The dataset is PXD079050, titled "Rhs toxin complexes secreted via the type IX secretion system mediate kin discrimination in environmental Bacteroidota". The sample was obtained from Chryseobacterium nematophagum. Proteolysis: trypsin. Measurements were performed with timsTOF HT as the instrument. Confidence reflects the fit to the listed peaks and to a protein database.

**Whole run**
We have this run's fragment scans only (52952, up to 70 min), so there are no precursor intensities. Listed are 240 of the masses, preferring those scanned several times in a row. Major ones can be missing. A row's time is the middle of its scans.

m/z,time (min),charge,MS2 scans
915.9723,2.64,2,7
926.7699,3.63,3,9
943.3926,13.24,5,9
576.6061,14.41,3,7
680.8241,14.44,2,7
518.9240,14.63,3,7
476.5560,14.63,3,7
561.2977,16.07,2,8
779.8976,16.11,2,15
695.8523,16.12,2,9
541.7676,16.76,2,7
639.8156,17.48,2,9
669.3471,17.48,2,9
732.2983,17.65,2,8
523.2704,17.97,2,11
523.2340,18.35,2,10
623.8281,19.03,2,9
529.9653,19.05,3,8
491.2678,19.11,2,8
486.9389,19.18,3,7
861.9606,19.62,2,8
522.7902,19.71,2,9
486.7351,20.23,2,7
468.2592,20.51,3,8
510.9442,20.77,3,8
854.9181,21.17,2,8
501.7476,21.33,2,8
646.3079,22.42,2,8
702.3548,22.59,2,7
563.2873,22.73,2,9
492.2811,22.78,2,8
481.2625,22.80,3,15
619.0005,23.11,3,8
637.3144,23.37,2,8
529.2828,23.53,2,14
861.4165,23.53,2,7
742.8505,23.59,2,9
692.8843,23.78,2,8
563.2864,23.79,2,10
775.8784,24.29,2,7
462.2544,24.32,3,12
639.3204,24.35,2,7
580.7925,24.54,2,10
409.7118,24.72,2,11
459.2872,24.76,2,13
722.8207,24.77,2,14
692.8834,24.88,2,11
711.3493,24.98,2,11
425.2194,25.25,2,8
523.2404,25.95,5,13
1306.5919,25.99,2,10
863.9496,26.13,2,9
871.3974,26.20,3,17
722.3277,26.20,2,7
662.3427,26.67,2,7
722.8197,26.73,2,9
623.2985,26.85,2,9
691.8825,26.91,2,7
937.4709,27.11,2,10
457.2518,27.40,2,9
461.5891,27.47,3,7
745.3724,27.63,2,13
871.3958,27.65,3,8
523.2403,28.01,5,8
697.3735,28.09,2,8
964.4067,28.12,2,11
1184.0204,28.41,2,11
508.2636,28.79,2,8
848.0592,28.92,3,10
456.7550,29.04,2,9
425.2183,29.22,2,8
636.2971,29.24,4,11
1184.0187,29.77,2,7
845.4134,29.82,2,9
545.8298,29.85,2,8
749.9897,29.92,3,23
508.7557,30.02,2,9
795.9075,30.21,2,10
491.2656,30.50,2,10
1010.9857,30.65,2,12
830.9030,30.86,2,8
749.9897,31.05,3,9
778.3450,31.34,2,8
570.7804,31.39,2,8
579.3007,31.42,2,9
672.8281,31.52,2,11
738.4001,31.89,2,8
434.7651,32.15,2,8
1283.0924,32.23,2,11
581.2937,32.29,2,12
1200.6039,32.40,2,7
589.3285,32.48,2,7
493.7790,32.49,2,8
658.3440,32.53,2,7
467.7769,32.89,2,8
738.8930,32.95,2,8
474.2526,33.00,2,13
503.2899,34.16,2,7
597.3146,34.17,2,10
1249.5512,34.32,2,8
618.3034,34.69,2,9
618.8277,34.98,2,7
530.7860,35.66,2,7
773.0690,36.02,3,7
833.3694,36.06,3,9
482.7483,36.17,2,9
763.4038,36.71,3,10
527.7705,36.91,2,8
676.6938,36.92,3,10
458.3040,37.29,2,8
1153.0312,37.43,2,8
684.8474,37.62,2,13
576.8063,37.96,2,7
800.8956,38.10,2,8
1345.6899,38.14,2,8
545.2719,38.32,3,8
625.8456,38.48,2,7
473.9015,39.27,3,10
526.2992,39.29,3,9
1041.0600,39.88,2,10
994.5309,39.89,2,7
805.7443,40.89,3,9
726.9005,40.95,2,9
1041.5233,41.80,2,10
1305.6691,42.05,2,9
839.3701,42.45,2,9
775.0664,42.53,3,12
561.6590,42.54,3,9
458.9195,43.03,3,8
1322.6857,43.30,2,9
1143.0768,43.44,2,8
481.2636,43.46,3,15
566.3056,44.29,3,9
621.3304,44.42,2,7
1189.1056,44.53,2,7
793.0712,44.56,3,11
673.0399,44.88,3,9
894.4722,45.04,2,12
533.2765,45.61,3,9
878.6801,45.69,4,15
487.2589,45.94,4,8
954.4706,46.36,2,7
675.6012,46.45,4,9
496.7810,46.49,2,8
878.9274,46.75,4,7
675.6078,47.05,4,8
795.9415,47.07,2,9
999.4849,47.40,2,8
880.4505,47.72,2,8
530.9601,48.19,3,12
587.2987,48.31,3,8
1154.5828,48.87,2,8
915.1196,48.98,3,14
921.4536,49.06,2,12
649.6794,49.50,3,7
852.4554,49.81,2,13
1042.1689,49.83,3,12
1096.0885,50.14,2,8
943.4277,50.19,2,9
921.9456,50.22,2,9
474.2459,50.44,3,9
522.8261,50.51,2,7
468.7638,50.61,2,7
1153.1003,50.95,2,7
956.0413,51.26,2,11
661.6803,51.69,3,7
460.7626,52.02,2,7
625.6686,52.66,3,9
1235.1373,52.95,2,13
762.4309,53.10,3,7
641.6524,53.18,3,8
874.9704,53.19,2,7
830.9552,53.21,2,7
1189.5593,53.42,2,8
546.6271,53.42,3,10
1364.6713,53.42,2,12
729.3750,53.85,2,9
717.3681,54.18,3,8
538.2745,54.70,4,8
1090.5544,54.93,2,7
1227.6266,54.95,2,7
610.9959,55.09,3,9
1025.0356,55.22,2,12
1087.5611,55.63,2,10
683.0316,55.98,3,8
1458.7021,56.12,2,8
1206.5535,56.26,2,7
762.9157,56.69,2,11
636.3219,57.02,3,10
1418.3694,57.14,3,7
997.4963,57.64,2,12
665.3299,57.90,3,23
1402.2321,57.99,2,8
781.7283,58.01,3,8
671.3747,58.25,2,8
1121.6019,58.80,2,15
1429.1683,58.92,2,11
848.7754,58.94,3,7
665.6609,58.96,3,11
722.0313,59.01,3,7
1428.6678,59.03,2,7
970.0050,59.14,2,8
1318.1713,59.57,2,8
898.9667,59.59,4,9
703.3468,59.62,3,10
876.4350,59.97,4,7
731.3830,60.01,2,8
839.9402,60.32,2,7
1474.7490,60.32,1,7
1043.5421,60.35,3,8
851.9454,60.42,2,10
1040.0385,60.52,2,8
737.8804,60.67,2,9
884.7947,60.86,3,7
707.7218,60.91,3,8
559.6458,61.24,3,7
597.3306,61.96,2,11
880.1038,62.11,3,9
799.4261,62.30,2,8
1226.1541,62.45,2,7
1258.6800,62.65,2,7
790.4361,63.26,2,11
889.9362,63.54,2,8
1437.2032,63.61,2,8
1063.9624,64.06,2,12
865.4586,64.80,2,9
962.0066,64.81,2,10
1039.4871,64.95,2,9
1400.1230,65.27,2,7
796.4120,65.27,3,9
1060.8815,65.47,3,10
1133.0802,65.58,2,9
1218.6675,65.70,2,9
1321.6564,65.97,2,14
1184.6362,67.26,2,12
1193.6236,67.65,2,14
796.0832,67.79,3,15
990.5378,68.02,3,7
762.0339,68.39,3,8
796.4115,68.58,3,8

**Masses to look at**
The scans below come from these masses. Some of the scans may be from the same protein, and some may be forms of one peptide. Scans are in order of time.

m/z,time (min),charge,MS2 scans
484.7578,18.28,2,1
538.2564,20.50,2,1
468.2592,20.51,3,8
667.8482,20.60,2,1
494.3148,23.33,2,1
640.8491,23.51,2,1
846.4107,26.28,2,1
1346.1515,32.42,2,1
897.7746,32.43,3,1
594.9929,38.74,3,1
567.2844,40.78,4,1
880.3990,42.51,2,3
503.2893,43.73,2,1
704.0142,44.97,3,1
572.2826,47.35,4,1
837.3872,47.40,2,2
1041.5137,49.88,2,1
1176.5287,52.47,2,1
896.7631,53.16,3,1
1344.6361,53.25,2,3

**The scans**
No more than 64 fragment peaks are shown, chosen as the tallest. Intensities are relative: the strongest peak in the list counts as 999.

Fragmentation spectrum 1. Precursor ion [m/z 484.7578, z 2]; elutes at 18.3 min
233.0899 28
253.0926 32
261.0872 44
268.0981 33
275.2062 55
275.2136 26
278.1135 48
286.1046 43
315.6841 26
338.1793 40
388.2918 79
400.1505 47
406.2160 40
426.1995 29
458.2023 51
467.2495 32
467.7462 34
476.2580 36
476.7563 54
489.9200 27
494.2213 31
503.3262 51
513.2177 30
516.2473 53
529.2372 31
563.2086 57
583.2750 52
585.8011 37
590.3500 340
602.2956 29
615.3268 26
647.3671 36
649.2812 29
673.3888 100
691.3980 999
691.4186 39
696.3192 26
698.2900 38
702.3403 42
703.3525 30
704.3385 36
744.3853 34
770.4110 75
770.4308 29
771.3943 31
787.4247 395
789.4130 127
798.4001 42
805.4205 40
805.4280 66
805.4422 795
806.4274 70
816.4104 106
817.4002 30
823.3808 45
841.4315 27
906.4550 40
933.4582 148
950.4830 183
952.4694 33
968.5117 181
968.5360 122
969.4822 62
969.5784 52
Top candidate: YNTSDLKK
Certainty: 99%
Protein: PorT family protein (D1632_06455, A0A3M7LB56)
Fragment matches: b_2-NH3 (261.0872); y_2 (275.2062); b_2 (278.1135); y_3 (388.2918); b_5-H2O (563.2086); y_5 (590.3500); y_6-H2O (673.3888); y_6 (691.3980); y_7-H2O (787.4247); y_7 (805.4422)

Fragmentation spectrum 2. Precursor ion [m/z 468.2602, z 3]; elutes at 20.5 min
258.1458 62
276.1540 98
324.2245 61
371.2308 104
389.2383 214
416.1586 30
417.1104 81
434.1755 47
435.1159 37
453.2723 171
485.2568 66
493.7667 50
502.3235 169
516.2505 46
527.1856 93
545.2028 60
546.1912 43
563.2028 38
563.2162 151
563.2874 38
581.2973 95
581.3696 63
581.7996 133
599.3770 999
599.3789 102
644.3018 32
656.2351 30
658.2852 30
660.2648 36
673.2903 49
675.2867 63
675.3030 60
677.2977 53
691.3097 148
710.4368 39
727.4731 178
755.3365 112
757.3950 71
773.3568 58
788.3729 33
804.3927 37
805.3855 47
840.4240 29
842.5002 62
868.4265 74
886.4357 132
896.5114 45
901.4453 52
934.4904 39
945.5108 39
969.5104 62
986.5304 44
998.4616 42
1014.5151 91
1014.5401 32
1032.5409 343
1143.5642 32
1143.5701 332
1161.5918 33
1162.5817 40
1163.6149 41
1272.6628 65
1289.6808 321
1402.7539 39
Top candidate: KIEETYHIELK
Certainty: 90%
Protein: dTDP-4-dehydrorhamnose reductase (rfbD, A0A3M7LDA4)
Fragment matches: b_3 (371.2308); y_3 (389.2383); y_4 (502.3235); b_9-H2O 2+ (563.2874); y_9 2+ (581.2973); y_9 2+ isotope (581.7996); b_7 (901.4453); a_8 (986.5304); b_8 (1014.5151); y_8 (1032.5409); b_9 (1143.5701); y_9 (1161.5918)

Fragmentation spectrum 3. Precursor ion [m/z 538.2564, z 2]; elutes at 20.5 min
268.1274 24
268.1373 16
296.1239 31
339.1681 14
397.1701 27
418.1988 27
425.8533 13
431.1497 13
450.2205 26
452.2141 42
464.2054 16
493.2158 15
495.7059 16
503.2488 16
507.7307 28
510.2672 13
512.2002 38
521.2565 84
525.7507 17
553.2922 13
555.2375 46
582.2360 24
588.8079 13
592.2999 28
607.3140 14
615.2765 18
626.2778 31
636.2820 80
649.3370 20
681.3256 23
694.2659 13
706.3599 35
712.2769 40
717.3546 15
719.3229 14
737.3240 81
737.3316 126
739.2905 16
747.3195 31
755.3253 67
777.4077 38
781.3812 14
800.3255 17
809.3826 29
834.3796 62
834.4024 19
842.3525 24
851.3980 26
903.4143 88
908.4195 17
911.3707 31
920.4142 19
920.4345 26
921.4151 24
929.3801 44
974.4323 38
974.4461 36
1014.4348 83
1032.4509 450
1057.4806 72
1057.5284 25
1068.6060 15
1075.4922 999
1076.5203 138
Top candidate: unassigned

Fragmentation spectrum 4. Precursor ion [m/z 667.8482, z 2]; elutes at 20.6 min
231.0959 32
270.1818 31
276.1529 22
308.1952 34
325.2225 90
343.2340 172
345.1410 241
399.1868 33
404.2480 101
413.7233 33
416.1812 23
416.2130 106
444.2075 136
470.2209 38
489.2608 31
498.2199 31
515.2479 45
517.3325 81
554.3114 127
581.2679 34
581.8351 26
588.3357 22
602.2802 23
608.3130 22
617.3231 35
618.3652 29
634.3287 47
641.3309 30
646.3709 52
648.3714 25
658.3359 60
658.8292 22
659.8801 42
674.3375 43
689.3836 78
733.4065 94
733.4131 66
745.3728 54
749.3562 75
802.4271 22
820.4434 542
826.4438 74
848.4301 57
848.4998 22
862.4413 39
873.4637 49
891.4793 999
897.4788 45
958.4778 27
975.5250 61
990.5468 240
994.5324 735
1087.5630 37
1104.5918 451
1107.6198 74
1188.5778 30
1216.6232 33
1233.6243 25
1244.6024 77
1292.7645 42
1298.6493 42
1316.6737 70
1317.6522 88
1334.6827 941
Top candidate: TENVASSELKEK
Certainty: 99%
Protein: PorT family protein (D1632_06455, A0A3M7LB56)
Fragment matches: b_2 (231.0959); y_2 (276.1529); b_3 (345.1410); y_3 (404.2480); a_4 (416.2130); b_4 (444.2075); b_5-NH3 (498.2199); b_5 (515.2479); y_4 (517.3325); b_6 (602.2802); y_11-H2O 2+ (608.3130); y_11 2+ (617.3231); y_5 (646.3709); parent-H2O 2+ (658.8292); y_6 (733.4065); y_7-H2O (802.4271); y_7 (820.4434); y_8-H2O (873.4637); y_8 (891.4793); y_9 (990.5468); y_10-NH3 (1087.5630); y_10 (1104.5918); b_11 (1188.5778); y_11-NH3 (1216.6232); y_11 (1233.6243); parent (1334.6827)

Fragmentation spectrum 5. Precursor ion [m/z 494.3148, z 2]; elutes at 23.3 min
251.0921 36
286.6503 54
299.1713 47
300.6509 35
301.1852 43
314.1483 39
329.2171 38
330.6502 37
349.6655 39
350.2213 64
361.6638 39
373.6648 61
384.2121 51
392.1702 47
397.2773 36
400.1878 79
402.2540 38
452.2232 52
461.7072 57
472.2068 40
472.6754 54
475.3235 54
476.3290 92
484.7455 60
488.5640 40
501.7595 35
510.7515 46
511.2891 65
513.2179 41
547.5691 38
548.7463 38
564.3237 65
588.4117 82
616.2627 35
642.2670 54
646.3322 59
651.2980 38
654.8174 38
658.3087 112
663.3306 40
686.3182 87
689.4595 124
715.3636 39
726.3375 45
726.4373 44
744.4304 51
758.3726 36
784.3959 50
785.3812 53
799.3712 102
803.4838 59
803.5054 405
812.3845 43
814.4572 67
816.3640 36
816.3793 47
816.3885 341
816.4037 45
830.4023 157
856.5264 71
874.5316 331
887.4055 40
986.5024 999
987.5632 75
Top candidate: IANTLSIKK
Certainty: 99%
Protein: tRNA (guanine-N(1)-)-methyltransferase (trmD, A0A3M7L7M2)
Fragment matches: b_3 (299.1713); SIK internal (329.2171); y_7 2+ (402.2540); y_4 (475.3235); y_5 (588.4117); y_6 (689.4595); y_7 (803.5054); y_8-H2O (856.5264); y_8 (874.5316)

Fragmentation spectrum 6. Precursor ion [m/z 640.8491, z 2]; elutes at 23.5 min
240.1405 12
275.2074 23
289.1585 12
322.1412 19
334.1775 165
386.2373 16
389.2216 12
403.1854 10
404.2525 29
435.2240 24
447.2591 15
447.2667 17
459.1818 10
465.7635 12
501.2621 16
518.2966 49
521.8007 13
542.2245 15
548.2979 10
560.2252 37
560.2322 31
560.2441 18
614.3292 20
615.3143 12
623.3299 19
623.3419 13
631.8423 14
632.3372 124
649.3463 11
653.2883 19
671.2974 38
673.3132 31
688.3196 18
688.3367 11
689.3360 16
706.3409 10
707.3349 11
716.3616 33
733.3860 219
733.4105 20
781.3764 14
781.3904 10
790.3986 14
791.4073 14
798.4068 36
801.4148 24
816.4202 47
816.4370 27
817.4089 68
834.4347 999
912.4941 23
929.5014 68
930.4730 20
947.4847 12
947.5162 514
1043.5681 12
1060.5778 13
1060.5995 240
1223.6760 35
Top candidate: GYLITTNNEKK
Certainty: 99%
Protein: PorT family protein (D1632_06455, A0A3M7LB56)
Fragment matches: y_2 (275.2074); b_3 (334.1775); y_3-H2O (386.2373); y_3 (404.2525); b_4 (447.2591); TNNE internal (459.1818); y_4-NH3 (501.2621); y_4 (518.2966); y_9-H2O 2+ (521.8007); y_5-H2O (614.3292); y_5-NH3 (615.3143); parent-H2O 2+ (631.8423); y_5 (632.3372); b_6 (649.3463); y_6-NH3 (716.3616); y_6 (733.3860); y_7-H2O (816.4202); y_7-NH3 (817.4089); y_7 (834.4347); y_8-H2O (929.5014); y_8 (947.5162); y_9-NH3 (1043.5681); y_9 (1060.5995); y_10 (1223.6760)

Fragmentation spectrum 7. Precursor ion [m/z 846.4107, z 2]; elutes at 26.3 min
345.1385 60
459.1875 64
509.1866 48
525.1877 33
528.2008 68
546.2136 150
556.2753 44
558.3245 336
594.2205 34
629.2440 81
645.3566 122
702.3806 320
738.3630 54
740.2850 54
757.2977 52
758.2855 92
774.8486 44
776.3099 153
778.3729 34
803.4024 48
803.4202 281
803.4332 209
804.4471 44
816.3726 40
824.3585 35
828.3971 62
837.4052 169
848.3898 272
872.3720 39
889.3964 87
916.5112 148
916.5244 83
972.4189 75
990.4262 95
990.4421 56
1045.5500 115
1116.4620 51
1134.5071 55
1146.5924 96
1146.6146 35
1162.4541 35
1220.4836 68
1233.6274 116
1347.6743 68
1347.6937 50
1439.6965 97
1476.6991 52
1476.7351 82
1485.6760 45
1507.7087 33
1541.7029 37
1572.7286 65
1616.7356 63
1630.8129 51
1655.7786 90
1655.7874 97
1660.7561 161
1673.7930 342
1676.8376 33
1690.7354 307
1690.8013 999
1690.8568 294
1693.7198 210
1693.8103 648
Top candidate: TDQNSTELTGSPSNIK
Certainty: 99%
Protein: PorT family protein (D1632_06455, A0A3M7LB56)
Fragment matches: b_3 (345.1385); b_4 (459.1875); b_5-H2O (528.2008); b_5 (546.2136); y_5 (558.3245); b_6-H2O (629.2440); y_6 (645.3566); y_7 (702.3806); y_14 2+ (738.3630); b_7-H2O (758.2855); b_7 (776.3099); y_8 (803.4202); parent-H2O 2+ (837.4052); b_8-NH3 (872.3720); b_8 (889.3964); y_9 (916.5112); b_9-H2O (972.4189); b_9 (990.4421); y_10 (1045.5500); b_11-H2O (1116.4620); b_11 (1134.5071); y_11 (1146.5924); y_12 (1233.6274); y_13 (1347.6743); y_15-H2O (1572.7286)

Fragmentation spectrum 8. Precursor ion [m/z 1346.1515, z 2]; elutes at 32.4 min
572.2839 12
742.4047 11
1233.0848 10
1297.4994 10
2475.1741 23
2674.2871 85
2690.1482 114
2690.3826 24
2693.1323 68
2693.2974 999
Top candidate: TDQNSTELTGSPSNIKEFGIHNSSK
Certainty: 60%
Protein: PorT family protein (D1632_06455, A0A3M7LB56), if the peptide is right
Fragment matches: y_5 (572.2839); y_23 (2475.1741)

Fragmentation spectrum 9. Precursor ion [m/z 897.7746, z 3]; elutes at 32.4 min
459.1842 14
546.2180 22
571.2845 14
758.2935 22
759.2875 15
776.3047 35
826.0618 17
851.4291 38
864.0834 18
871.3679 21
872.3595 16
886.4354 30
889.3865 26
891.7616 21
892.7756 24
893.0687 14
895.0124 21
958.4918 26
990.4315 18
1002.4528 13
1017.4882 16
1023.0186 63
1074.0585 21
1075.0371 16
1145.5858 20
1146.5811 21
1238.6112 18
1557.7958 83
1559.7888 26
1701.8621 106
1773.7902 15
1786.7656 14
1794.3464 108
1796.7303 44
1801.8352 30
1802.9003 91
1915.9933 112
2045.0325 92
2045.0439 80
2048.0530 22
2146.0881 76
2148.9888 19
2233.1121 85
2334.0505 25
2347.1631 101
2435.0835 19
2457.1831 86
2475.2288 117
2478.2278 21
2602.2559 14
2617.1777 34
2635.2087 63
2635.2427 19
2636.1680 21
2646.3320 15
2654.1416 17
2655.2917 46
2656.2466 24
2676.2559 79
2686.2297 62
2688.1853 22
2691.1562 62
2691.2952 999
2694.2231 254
Relative to scan 7, the neutral mass is about 999.50 Da heavier. Recurring here: that scan's b_4, b_5, b_7, b_8 and b_9. Shifted by that mass: that scan's y_5 to 1557.7958 (y_14 here), y_7 to 1701.8621 (y_16 here), y_8 to 1802.9003 (y_17 here), y_9 to 1915.9933 (y_18 here), y_10 to 2045.0325 (y_19 here).
Top candidate: TDQNSTELTGSPSNIKEFGIHNSSK
Certainty: 90%
Protein: PorT family protein (D1632_06455, A0A3M7LB56)
Fragment matches: b_4 (459.1842); b_5 (546.2180); b_7-H2O (758.2935); b_7-NH3 (759.2875); b_7 (776.3047); y_16 2+ (851.4291); y_24 3+ (864.0834); b_8-H2O (871.3679); b_8-NH3 (872.3595); b_8 (889.3865); parent-H2O 3+ (891.7616); y_18 2+ (958.4918); b_9 (990.4315); y_19 2+ (1023.0186); y_10 (1146.5811); y_14 (1557.7958); y_16 (1701.8621); y_17 (1802.9003); y_18 (1915.9933); y_19 (2045.0325); y_20 (2146.0881); y_21 (2233.1121); y_22 (2347.1631); y_23-H2O (2457.1831); y_23 (2475.2288); parent (2691.2952)

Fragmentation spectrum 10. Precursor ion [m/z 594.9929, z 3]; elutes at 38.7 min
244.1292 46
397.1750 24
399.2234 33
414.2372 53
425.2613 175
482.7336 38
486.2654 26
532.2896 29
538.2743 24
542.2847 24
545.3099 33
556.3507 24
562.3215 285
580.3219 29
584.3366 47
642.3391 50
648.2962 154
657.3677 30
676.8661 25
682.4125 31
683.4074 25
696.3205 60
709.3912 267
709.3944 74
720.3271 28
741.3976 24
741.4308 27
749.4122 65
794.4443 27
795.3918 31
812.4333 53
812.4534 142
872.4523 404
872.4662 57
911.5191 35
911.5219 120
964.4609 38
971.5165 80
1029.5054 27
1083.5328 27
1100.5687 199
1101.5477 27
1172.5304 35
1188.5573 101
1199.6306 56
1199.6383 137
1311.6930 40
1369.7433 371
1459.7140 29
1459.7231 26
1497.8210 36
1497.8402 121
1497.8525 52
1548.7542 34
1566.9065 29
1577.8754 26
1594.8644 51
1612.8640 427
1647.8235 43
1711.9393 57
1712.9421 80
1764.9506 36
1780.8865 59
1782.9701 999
Top candidate: AVDKGLVEVYFHHLR
Certainty: 99%
Protein: tRNA (guanine-N(1)-)-methyltransferase (trmD, A0A3M7L7M2)
Fragment matches: DK internal (244.1292); GLVE internal (399.2234); b_4 (414.2372); y_3 (425.2613); y_7 2+ (486.2654); y_4 (562.3215); b_6 (584.3366); y_11-NH3 2+ (676.8661); b_7 (683.4074); y_5 (709.3912); y_12 2+ (749.4122); b_8-H2O (794.4443); b_8 (812.4534); y_6 (872.4523); b_9 (911.5191); y_7 (971.5165); y_8-NH3 (1083.5328); y_8 (1100.5687); y_9 (1199.6306); y_11 (1369.7433); y_12 (1497.8402); y_13-H2O (1594.8644); y_13 (1612.8640); y_14 (1711.9393); y_14 isotope (1712.9421); parent (1782.9701)

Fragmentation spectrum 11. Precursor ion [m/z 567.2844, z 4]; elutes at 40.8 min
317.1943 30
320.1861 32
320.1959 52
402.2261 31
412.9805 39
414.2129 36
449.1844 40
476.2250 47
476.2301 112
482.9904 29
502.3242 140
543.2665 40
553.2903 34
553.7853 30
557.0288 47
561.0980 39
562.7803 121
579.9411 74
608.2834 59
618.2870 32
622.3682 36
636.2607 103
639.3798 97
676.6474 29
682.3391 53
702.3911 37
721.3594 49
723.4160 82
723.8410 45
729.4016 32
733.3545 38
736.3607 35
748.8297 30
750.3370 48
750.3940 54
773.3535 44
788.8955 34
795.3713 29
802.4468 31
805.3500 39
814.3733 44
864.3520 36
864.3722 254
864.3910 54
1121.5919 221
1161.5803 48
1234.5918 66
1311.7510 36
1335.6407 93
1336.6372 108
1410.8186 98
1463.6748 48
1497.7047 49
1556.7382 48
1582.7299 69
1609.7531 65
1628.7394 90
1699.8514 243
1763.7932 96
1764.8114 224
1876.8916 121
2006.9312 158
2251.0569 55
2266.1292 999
Against scan 2, the neutral mass is about 863.35 Da heavier. Shared peaks include scan 2's y_4 and y_9. Moved by the same mass: scan 2's b_3 to 1234.5918 (b_10 here), b_7 to 1764.8114 (b_14 here), b_9 to 2006.9312 (b_16 here).
Top candidate: RSTMC(cam)LDKIEETYHIELK
Certainty: 99%
Protein: dTDP-4-dehydrorhamnose reductase (rfbD, A0A3M7LDA4)
Fragment matches: a_3 (317.1943); y_5 2+ (320.1959); YHI internal (414.2129); b_4 (476.2301); y_4 (502.3242); parent-H2O 4+ (562.7803); b_5 (636.2607); y_5 (639.3798); b_12-H2O 2+ (723.8410); y_12-H2O 2+ (750.3940); y_6 (802.4468); b_13 2+ (814.3733); b_7 (864.3722); y_9 (1161.5803); b_10 (1234.5918); b_14 (1764.8114); b_16 (2006.9312); parent (2266.1292)

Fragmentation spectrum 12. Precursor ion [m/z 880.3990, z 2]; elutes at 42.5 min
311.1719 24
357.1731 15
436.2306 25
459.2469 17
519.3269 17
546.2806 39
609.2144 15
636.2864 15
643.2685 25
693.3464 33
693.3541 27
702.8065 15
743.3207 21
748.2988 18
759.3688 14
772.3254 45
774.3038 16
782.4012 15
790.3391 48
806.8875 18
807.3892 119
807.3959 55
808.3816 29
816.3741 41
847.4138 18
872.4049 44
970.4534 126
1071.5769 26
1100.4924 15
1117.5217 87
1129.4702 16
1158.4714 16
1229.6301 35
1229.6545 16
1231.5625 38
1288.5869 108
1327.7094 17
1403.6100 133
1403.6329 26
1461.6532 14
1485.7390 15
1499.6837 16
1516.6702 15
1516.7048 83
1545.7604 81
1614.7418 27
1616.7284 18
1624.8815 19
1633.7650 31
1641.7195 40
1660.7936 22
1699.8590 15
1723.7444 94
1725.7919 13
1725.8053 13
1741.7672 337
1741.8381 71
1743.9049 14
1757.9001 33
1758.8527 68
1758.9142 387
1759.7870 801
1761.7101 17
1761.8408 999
Top candidate: ENIDGNFYNFSFHR
Certainty: 99%
Protein: Lipocalin-like domain-containing protein (D1632_10870, A0A3M7LBG4)
Fragment matches: b_3 (357.1731); y_3 (459.2469); y_4 (546.2806); y_10-NH3 2+ (636.2864); b_6 (643.2685); y_5 (693.3464); b_7-H2O (772.3254); b_7 (790.3391); y_6 (807.3892); y_7 (970.4534); y_8-NH3 (1100.4924); y_8 (1117.5217); y_9 (1231.5625); y_10 (1288.5869); y_11 (1403.6100); y_12-NH3 (1499.6837); y_12 (1516.7048); parent (1759.7870)

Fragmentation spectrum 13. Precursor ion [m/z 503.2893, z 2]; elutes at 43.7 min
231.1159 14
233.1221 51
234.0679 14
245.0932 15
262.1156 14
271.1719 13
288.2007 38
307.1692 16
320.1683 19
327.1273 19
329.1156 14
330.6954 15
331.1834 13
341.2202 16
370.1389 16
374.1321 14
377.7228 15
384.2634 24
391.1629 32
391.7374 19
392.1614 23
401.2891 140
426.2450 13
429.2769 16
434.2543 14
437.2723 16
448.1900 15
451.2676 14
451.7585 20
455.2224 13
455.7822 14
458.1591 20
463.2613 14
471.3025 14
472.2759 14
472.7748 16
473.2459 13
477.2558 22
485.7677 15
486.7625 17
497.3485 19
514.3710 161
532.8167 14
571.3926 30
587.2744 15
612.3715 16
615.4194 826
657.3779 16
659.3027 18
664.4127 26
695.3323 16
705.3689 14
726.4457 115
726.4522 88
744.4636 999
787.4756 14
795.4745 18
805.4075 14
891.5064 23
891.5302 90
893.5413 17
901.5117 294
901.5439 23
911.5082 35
Top candidate: NFETIILR
Certainty: 99%
Protein: dTDP-4-dehydrorhamnose reductase (rfbD, A0A3M7LDA4)
Fragment matches: b_2-NH3 (245.0932); b_2 (262.1156); y_2-NH3 (271.1719); y_2 (288.2007); b_3-NH3 (374.1321); y_3-NH3 (384.2634); b_3 (391.1629); y_3 (401.2891); y_4-NH3 (497.3485); y_4 (514.3710); b_5-H2O (587.2744); y_5 (615.4194); y_6-H2O (726.4522); y_6 (744.4636); y_7 (891.5302)

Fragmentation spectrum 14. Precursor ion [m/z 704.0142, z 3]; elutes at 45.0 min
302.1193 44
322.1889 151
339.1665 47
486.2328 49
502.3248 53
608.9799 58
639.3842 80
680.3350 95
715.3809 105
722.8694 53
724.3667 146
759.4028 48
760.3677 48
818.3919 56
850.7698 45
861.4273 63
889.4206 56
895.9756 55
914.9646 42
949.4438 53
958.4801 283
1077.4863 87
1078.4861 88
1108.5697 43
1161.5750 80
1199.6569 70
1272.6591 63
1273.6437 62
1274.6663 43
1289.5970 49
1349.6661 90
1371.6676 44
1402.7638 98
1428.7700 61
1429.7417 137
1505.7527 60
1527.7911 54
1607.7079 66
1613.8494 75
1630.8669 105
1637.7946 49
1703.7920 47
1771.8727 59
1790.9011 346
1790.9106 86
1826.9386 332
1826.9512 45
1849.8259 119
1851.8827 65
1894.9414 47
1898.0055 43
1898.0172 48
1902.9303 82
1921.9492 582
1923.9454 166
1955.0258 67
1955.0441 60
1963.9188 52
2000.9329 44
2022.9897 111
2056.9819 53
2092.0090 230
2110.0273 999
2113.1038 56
Against scan 11, this peptide measures about 156.09 Da lighter. Recurring here: scan 11's y_4, y_5 and y_9. Moved by the same mass: that scan's b_10 to 1078.4861 (b_9 here).
Top candidate: STMC(cam)LDKIEETYHIELK
Certainty: 99%
Protein: dTDP-4-dehydrorhamnose reductase (rfbD, A0A3M7LDA4)
Fragment matches: b_3-H2O (302.1193); y_4 (502.3248); y_5 (639.3842); y_12 2+ (759.4028); b_8 (949.4438); b_9 (1078.4861); y_9 (1161.5750); y_10 (1274.6663); y_11 (1402.7638); y_13-NH3 (1613.8494); y_13 (1630.8669); b_14-H2O (1703.7920); y_14 (1790.9011); y_15 (1921.9492); b_16 (1963.9188); y_16 (2022.9897); parent (2110.0273)

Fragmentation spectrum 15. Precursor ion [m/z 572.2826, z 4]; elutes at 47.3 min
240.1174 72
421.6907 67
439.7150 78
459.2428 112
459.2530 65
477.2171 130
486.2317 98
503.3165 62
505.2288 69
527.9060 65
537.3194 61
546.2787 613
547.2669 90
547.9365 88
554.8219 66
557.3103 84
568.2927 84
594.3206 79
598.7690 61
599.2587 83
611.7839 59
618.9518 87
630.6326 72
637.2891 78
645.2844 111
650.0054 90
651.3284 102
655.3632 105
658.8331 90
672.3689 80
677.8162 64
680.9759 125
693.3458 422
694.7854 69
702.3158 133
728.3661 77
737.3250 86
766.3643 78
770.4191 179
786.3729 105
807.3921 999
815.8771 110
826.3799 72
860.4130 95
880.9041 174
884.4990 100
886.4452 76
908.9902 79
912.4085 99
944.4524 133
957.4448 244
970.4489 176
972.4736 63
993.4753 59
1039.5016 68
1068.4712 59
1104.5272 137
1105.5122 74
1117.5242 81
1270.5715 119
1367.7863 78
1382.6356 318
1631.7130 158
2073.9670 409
Against scan 12, this peptide measures about 526.32 Da heavier. The peaks in common include that scan's y_3, y_4, y_5, y_6, y_7 and y_8.
Top candidate: LVWKENIDGNFYNFSFHR
Certainty: 99%
Protein: Lipocalin-like domain-containing protein (D1632_10870, A0A3M7LBG4)
Fragment matches: y_3 (459.2428); y_7-NH3 2+ (477.2171); y_4 (546.2787); b_11 2+ (658.8331); y_5 (693.3458); y_11 2+ (702.3158); b_6 (770.4191); y_6 (807.3921); y_13 2+ (815.8771); y_15 2+ (944.4524); y_7 (970.4489); y_8 (1117.5242); y_10-H2O (1270.5715); y_16 (2073.9670)

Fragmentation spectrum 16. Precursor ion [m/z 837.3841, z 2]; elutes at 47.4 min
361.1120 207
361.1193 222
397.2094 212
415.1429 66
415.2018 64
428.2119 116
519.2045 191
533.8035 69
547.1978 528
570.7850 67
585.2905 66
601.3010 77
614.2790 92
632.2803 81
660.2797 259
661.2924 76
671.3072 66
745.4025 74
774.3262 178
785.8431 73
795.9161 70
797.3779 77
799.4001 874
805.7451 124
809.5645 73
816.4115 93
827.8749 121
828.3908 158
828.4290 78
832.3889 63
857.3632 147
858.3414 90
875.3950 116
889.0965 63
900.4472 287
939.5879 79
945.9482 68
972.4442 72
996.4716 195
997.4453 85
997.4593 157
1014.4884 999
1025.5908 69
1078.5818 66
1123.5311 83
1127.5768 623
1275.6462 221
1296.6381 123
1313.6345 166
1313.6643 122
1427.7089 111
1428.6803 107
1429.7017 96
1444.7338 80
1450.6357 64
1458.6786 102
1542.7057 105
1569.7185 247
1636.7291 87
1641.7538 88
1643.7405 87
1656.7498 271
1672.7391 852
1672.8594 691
Top candidate: NMDWINTPTGFSYK
Certainty: 99%
Protein: PorT family protein (D1632_06455, A0A3M7LB56)
Fragment matches: b_3 (361.1193); y_3 (397.2094); DWI internal (415.2018); a_4 (519.2045); b_4 (547.1978); y_5 (601.3010); b_5 (660.2797); b_6 (774.3262); y_7 (799.4001); parent-H2O 2+ (828.3908); b_7-H2O (857.3632); b_7-NH3 (858.3414); y_8 (900.4472); y_9-H2O (996.4716); y_9-NH3 (997.4593); y_9 (1014.4884); y_10 (1127.5768); y_11-NH3 (1296.6381); y_11 (1313.6643); y_12 (1428.6803); y_13-NH3 (1542.7057)

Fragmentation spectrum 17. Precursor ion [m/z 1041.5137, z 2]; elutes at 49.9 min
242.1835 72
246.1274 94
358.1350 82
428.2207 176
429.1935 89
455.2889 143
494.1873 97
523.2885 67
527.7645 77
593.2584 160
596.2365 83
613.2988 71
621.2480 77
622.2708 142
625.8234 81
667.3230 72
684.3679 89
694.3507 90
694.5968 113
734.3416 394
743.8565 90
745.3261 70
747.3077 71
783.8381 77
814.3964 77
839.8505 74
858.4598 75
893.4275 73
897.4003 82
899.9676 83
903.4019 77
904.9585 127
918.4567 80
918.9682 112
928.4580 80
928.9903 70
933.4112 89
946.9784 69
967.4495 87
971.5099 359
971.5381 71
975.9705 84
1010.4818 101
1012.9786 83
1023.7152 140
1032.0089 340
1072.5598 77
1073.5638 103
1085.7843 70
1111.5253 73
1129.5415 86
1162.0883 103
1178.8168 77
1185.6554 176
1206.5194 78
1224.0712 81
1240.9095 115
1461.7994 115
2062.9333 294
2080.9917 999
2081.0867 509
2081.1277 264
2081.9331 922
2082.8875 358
Top candidate: NYDEVIYLTPDGVTLNQK
Certainty: 90%
Protein: tRNA (guanine-N(1)-)-methyltransferase (trmD, A0A3M7L7M2)
Fragment matches: a_5 (593.2584); b_5 (621.2480); b_6 (734.3416); b_7 (897.4003); y_9 (971.5099); y_17-NH3 2+ (975.9705); b_8 (1010.4818); y_10 (1072.5598); b_9 (1111.5253); y_11 (1185.6554); y_13 (1461.7994)

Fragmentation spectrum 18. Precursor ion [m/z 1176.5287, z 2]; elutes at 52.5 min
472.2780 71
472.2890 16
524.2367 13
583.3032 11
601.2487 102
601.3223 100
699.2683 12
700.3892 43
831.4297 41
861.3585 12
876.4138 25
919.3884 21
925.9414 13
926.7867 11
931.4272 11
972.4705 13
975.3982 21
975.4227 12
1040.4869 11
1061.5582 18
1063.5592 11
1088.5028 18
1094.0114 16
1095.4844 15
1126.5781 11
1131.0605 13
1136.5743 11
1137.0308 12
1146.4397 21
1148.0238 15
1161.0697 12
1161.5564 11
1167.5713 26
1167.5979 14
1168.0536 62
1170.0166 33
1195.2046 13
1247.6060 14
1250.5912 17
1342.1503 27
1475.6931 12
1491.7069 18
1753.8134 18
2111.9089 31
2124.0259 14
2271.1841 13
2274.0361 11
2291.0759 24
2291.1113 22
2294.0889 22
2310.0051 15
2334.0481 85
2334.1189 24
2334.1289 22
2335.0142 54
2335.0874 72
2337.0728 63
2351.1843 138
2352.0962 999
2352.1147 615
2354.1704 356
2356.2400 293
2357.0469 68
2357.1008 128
Top candidate: QIDDEPYGGGAGMVMMVEPLDK
Certainty: 90%
Protein: tRNA (guanine-N(1)-)-methyltransferase (trmD, A0A3M7L7M2)
Fragment matches: y_4 (472.2780); y_5-H2O (583.3032); b_5 (601.2487); y_5 (601.3223); y_6 (700.3892); y_7 (831.4297); b_7 (861.3585); y_17 2+ (876.4138); b_9 (975.3982); y_15 (1491.7069)

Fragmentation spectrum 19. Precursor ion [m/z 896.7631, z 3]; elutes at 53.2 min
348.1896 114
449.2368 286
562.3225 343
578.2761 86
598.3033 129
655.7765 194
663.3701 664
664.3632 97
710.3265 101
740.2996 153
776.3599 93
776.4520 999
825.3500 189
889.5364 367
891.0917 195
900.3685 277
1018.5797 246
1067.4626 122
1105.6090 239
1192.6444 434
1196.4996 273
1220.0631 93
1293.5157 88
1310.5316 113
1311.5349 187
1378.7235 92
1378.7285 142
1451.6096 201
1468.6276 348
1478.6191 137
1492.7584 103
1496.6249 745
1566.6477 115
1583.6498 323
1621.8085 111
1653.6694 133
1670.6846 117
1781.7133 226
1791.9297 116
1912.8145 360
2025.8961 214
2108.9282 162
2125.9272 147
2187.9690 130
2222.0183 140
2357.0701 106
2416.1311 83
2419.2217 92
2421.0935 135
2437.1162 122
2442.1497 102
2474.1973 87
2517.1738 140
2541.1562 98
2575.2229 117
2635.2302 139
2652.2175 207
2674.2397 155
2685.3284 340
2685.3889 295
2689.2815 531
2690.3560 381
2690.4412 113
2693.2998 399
Top candidate: IHWDSADAGNENWSSEILTLTNSK
Certainty: 99%
Protein: Lipocalin-like domain-containing protein (D1632_10870, A0A3M7LBG4)
Fragment matches: y_3 (348.1896); y_4 (449.2368); y_5 (562.3225); b_12 2+ (655.7765); y_6 (663.3701); b_6 (710.3265); b_13-NH3 2+ (740.2996); y_7 (776.4520); b_7 (825.3500); y_8 (889.5364); b_16 2+ (900.3685); y_9 (1018.5797); b_10 (1067.4626); y_10 (1105.6090); y_11 (1192.6444); b_11 (1196.4996); b_12-NH3 (1293.5157); b_12 (1310.5316); y_12 (1378.7235); a_13 (1468.6276); b_13-H2O (1478.6191); y_13 (1492.7584); b_13 (1496.6249); b_14 (1583.6498); y_14 (1621.8085); b_15-NH3 (1653.6694); b_15 (1670.6846); b_16-H2O (1781.7133); b_17 (1912.8145); b_18 (2025.8961); b_19-H2O (2108.9282); b_20-H2O (2222.0183); y_22-NH3 (2421.0935); b_22-H2O (2437.1162)

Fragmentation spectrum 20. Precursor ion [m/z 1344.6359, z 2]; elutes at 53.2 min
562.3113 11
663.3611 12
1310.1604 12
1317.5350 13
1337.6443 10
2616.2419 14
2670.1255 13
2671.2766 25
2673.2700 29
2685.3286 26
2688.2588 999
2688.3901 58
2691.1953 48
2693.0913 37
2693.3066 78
Top candidate: IHWDSADAGNENWSSEILTLTNSK
Certainty: 60%
Protein: Lipocalin-like domain-containing protein (D1632_10870, A0A3M7LBG4), if the peptide is right
Fragment matches: y_5 (562.3113); y_6 (663.3611); parent (2688.2588)

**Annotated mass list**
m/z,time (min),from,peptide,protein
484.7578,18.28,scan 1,YNTSDLKK,PorT family protein (A0A3M7LB56)
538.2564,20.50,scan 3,not assigned,-
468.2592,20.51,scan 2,KIEETYHIELK,rfbD
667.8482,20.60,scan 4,TENVASSELKEK,PorT family protein (A0A3M7LB56)
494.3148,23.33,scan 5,IANTLSIKK,trmD
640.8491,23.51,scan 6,GYLITTNNEKK,PorT family protein (A0A3M7LB56)
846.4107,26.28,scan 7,TDQNSTELTGSPSNIK,PorT family protein (A0A3M7LB56)
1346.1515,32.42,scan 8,TDQNSTELTGSPSNIKEFGIHNSSK (uncertain),"PorT family protein (A0A3M7LB56), if the peptide is right"
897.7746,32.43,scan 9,TDQNSTELTGSPSNIKEFGIHNSSK,PorT family protein (A0A3M7LB56)
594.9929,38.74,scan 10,AVDKGLVEVYFHHLR,trmD
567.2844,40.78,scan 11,RSTMC(cam)LDKIEETYHIELK,rfbD
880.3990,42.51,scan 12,ENIDGNFYNFSFHR,Lipocalin-like domain-containing protein (A0A3M7LBG4)
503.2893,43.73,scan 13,NFETIILR,rfbD
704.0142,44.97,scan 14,STMC(cam)LDKIEETYHIELK,rfbD
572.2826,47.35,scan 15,LVWKENIDGNFYNFSFHR,Lipocalin-like domain-containing protein (A0A3M7LBG4)
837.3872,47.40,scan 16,NMDWINTPTGFSYK,PorT family protein (A0A3M7LB56)
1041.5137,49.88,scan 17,NYDEVIYLTPDGVTLNQK,trmD
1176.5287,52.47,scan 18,QIDDEPYGGGAGMVMMVEPLDK,trmD
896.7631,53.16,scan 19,IHWDSADAGNENWSSEILTLTNSK,Lipocalin-like domain-containing protein (A0A3M7LBG4)
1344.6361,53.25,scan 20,IHWDSADAGNENWSSEILTLTNSK (uncertain),"Lipocalin-like domain-containing protein (A0A3M7LBG4), if the peptide is right"

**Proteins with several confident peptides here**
- Scans 1, 4, 6, 7, 9 and 16: 6 peptides of PorT family protein (D1632_06455, A0A3M7LB56). These scans cover residues 25-35, 41-79, 188-195 and 203-214 of its 406 residues. Scan 8 may belong here too.
- Scans 2, 11, 13 and 14: 4 peptides of dTDP-4-dehydrorhamnose reductase (rfbD, A0A3M7LDA4). These scans cover residues 143-150 and 254-271 of its 286 residues.
- Scans 5, 10, 17 and 18: 4 peptides of tRNA (guanine-N(1)-)-methyltransferase (trmD, A0A3M7L7M2). These scans cover residues 25-39, 48-69 and 79-105 of its 223 residues.
- Scans 12, 15 and 19: 3 peptides of Lipocalin-like domain-containing protein (D1632_10870, A0A3M7LBG4). These scans cover residues 89-130 of its 130 residues. Scan 20 may belong here too.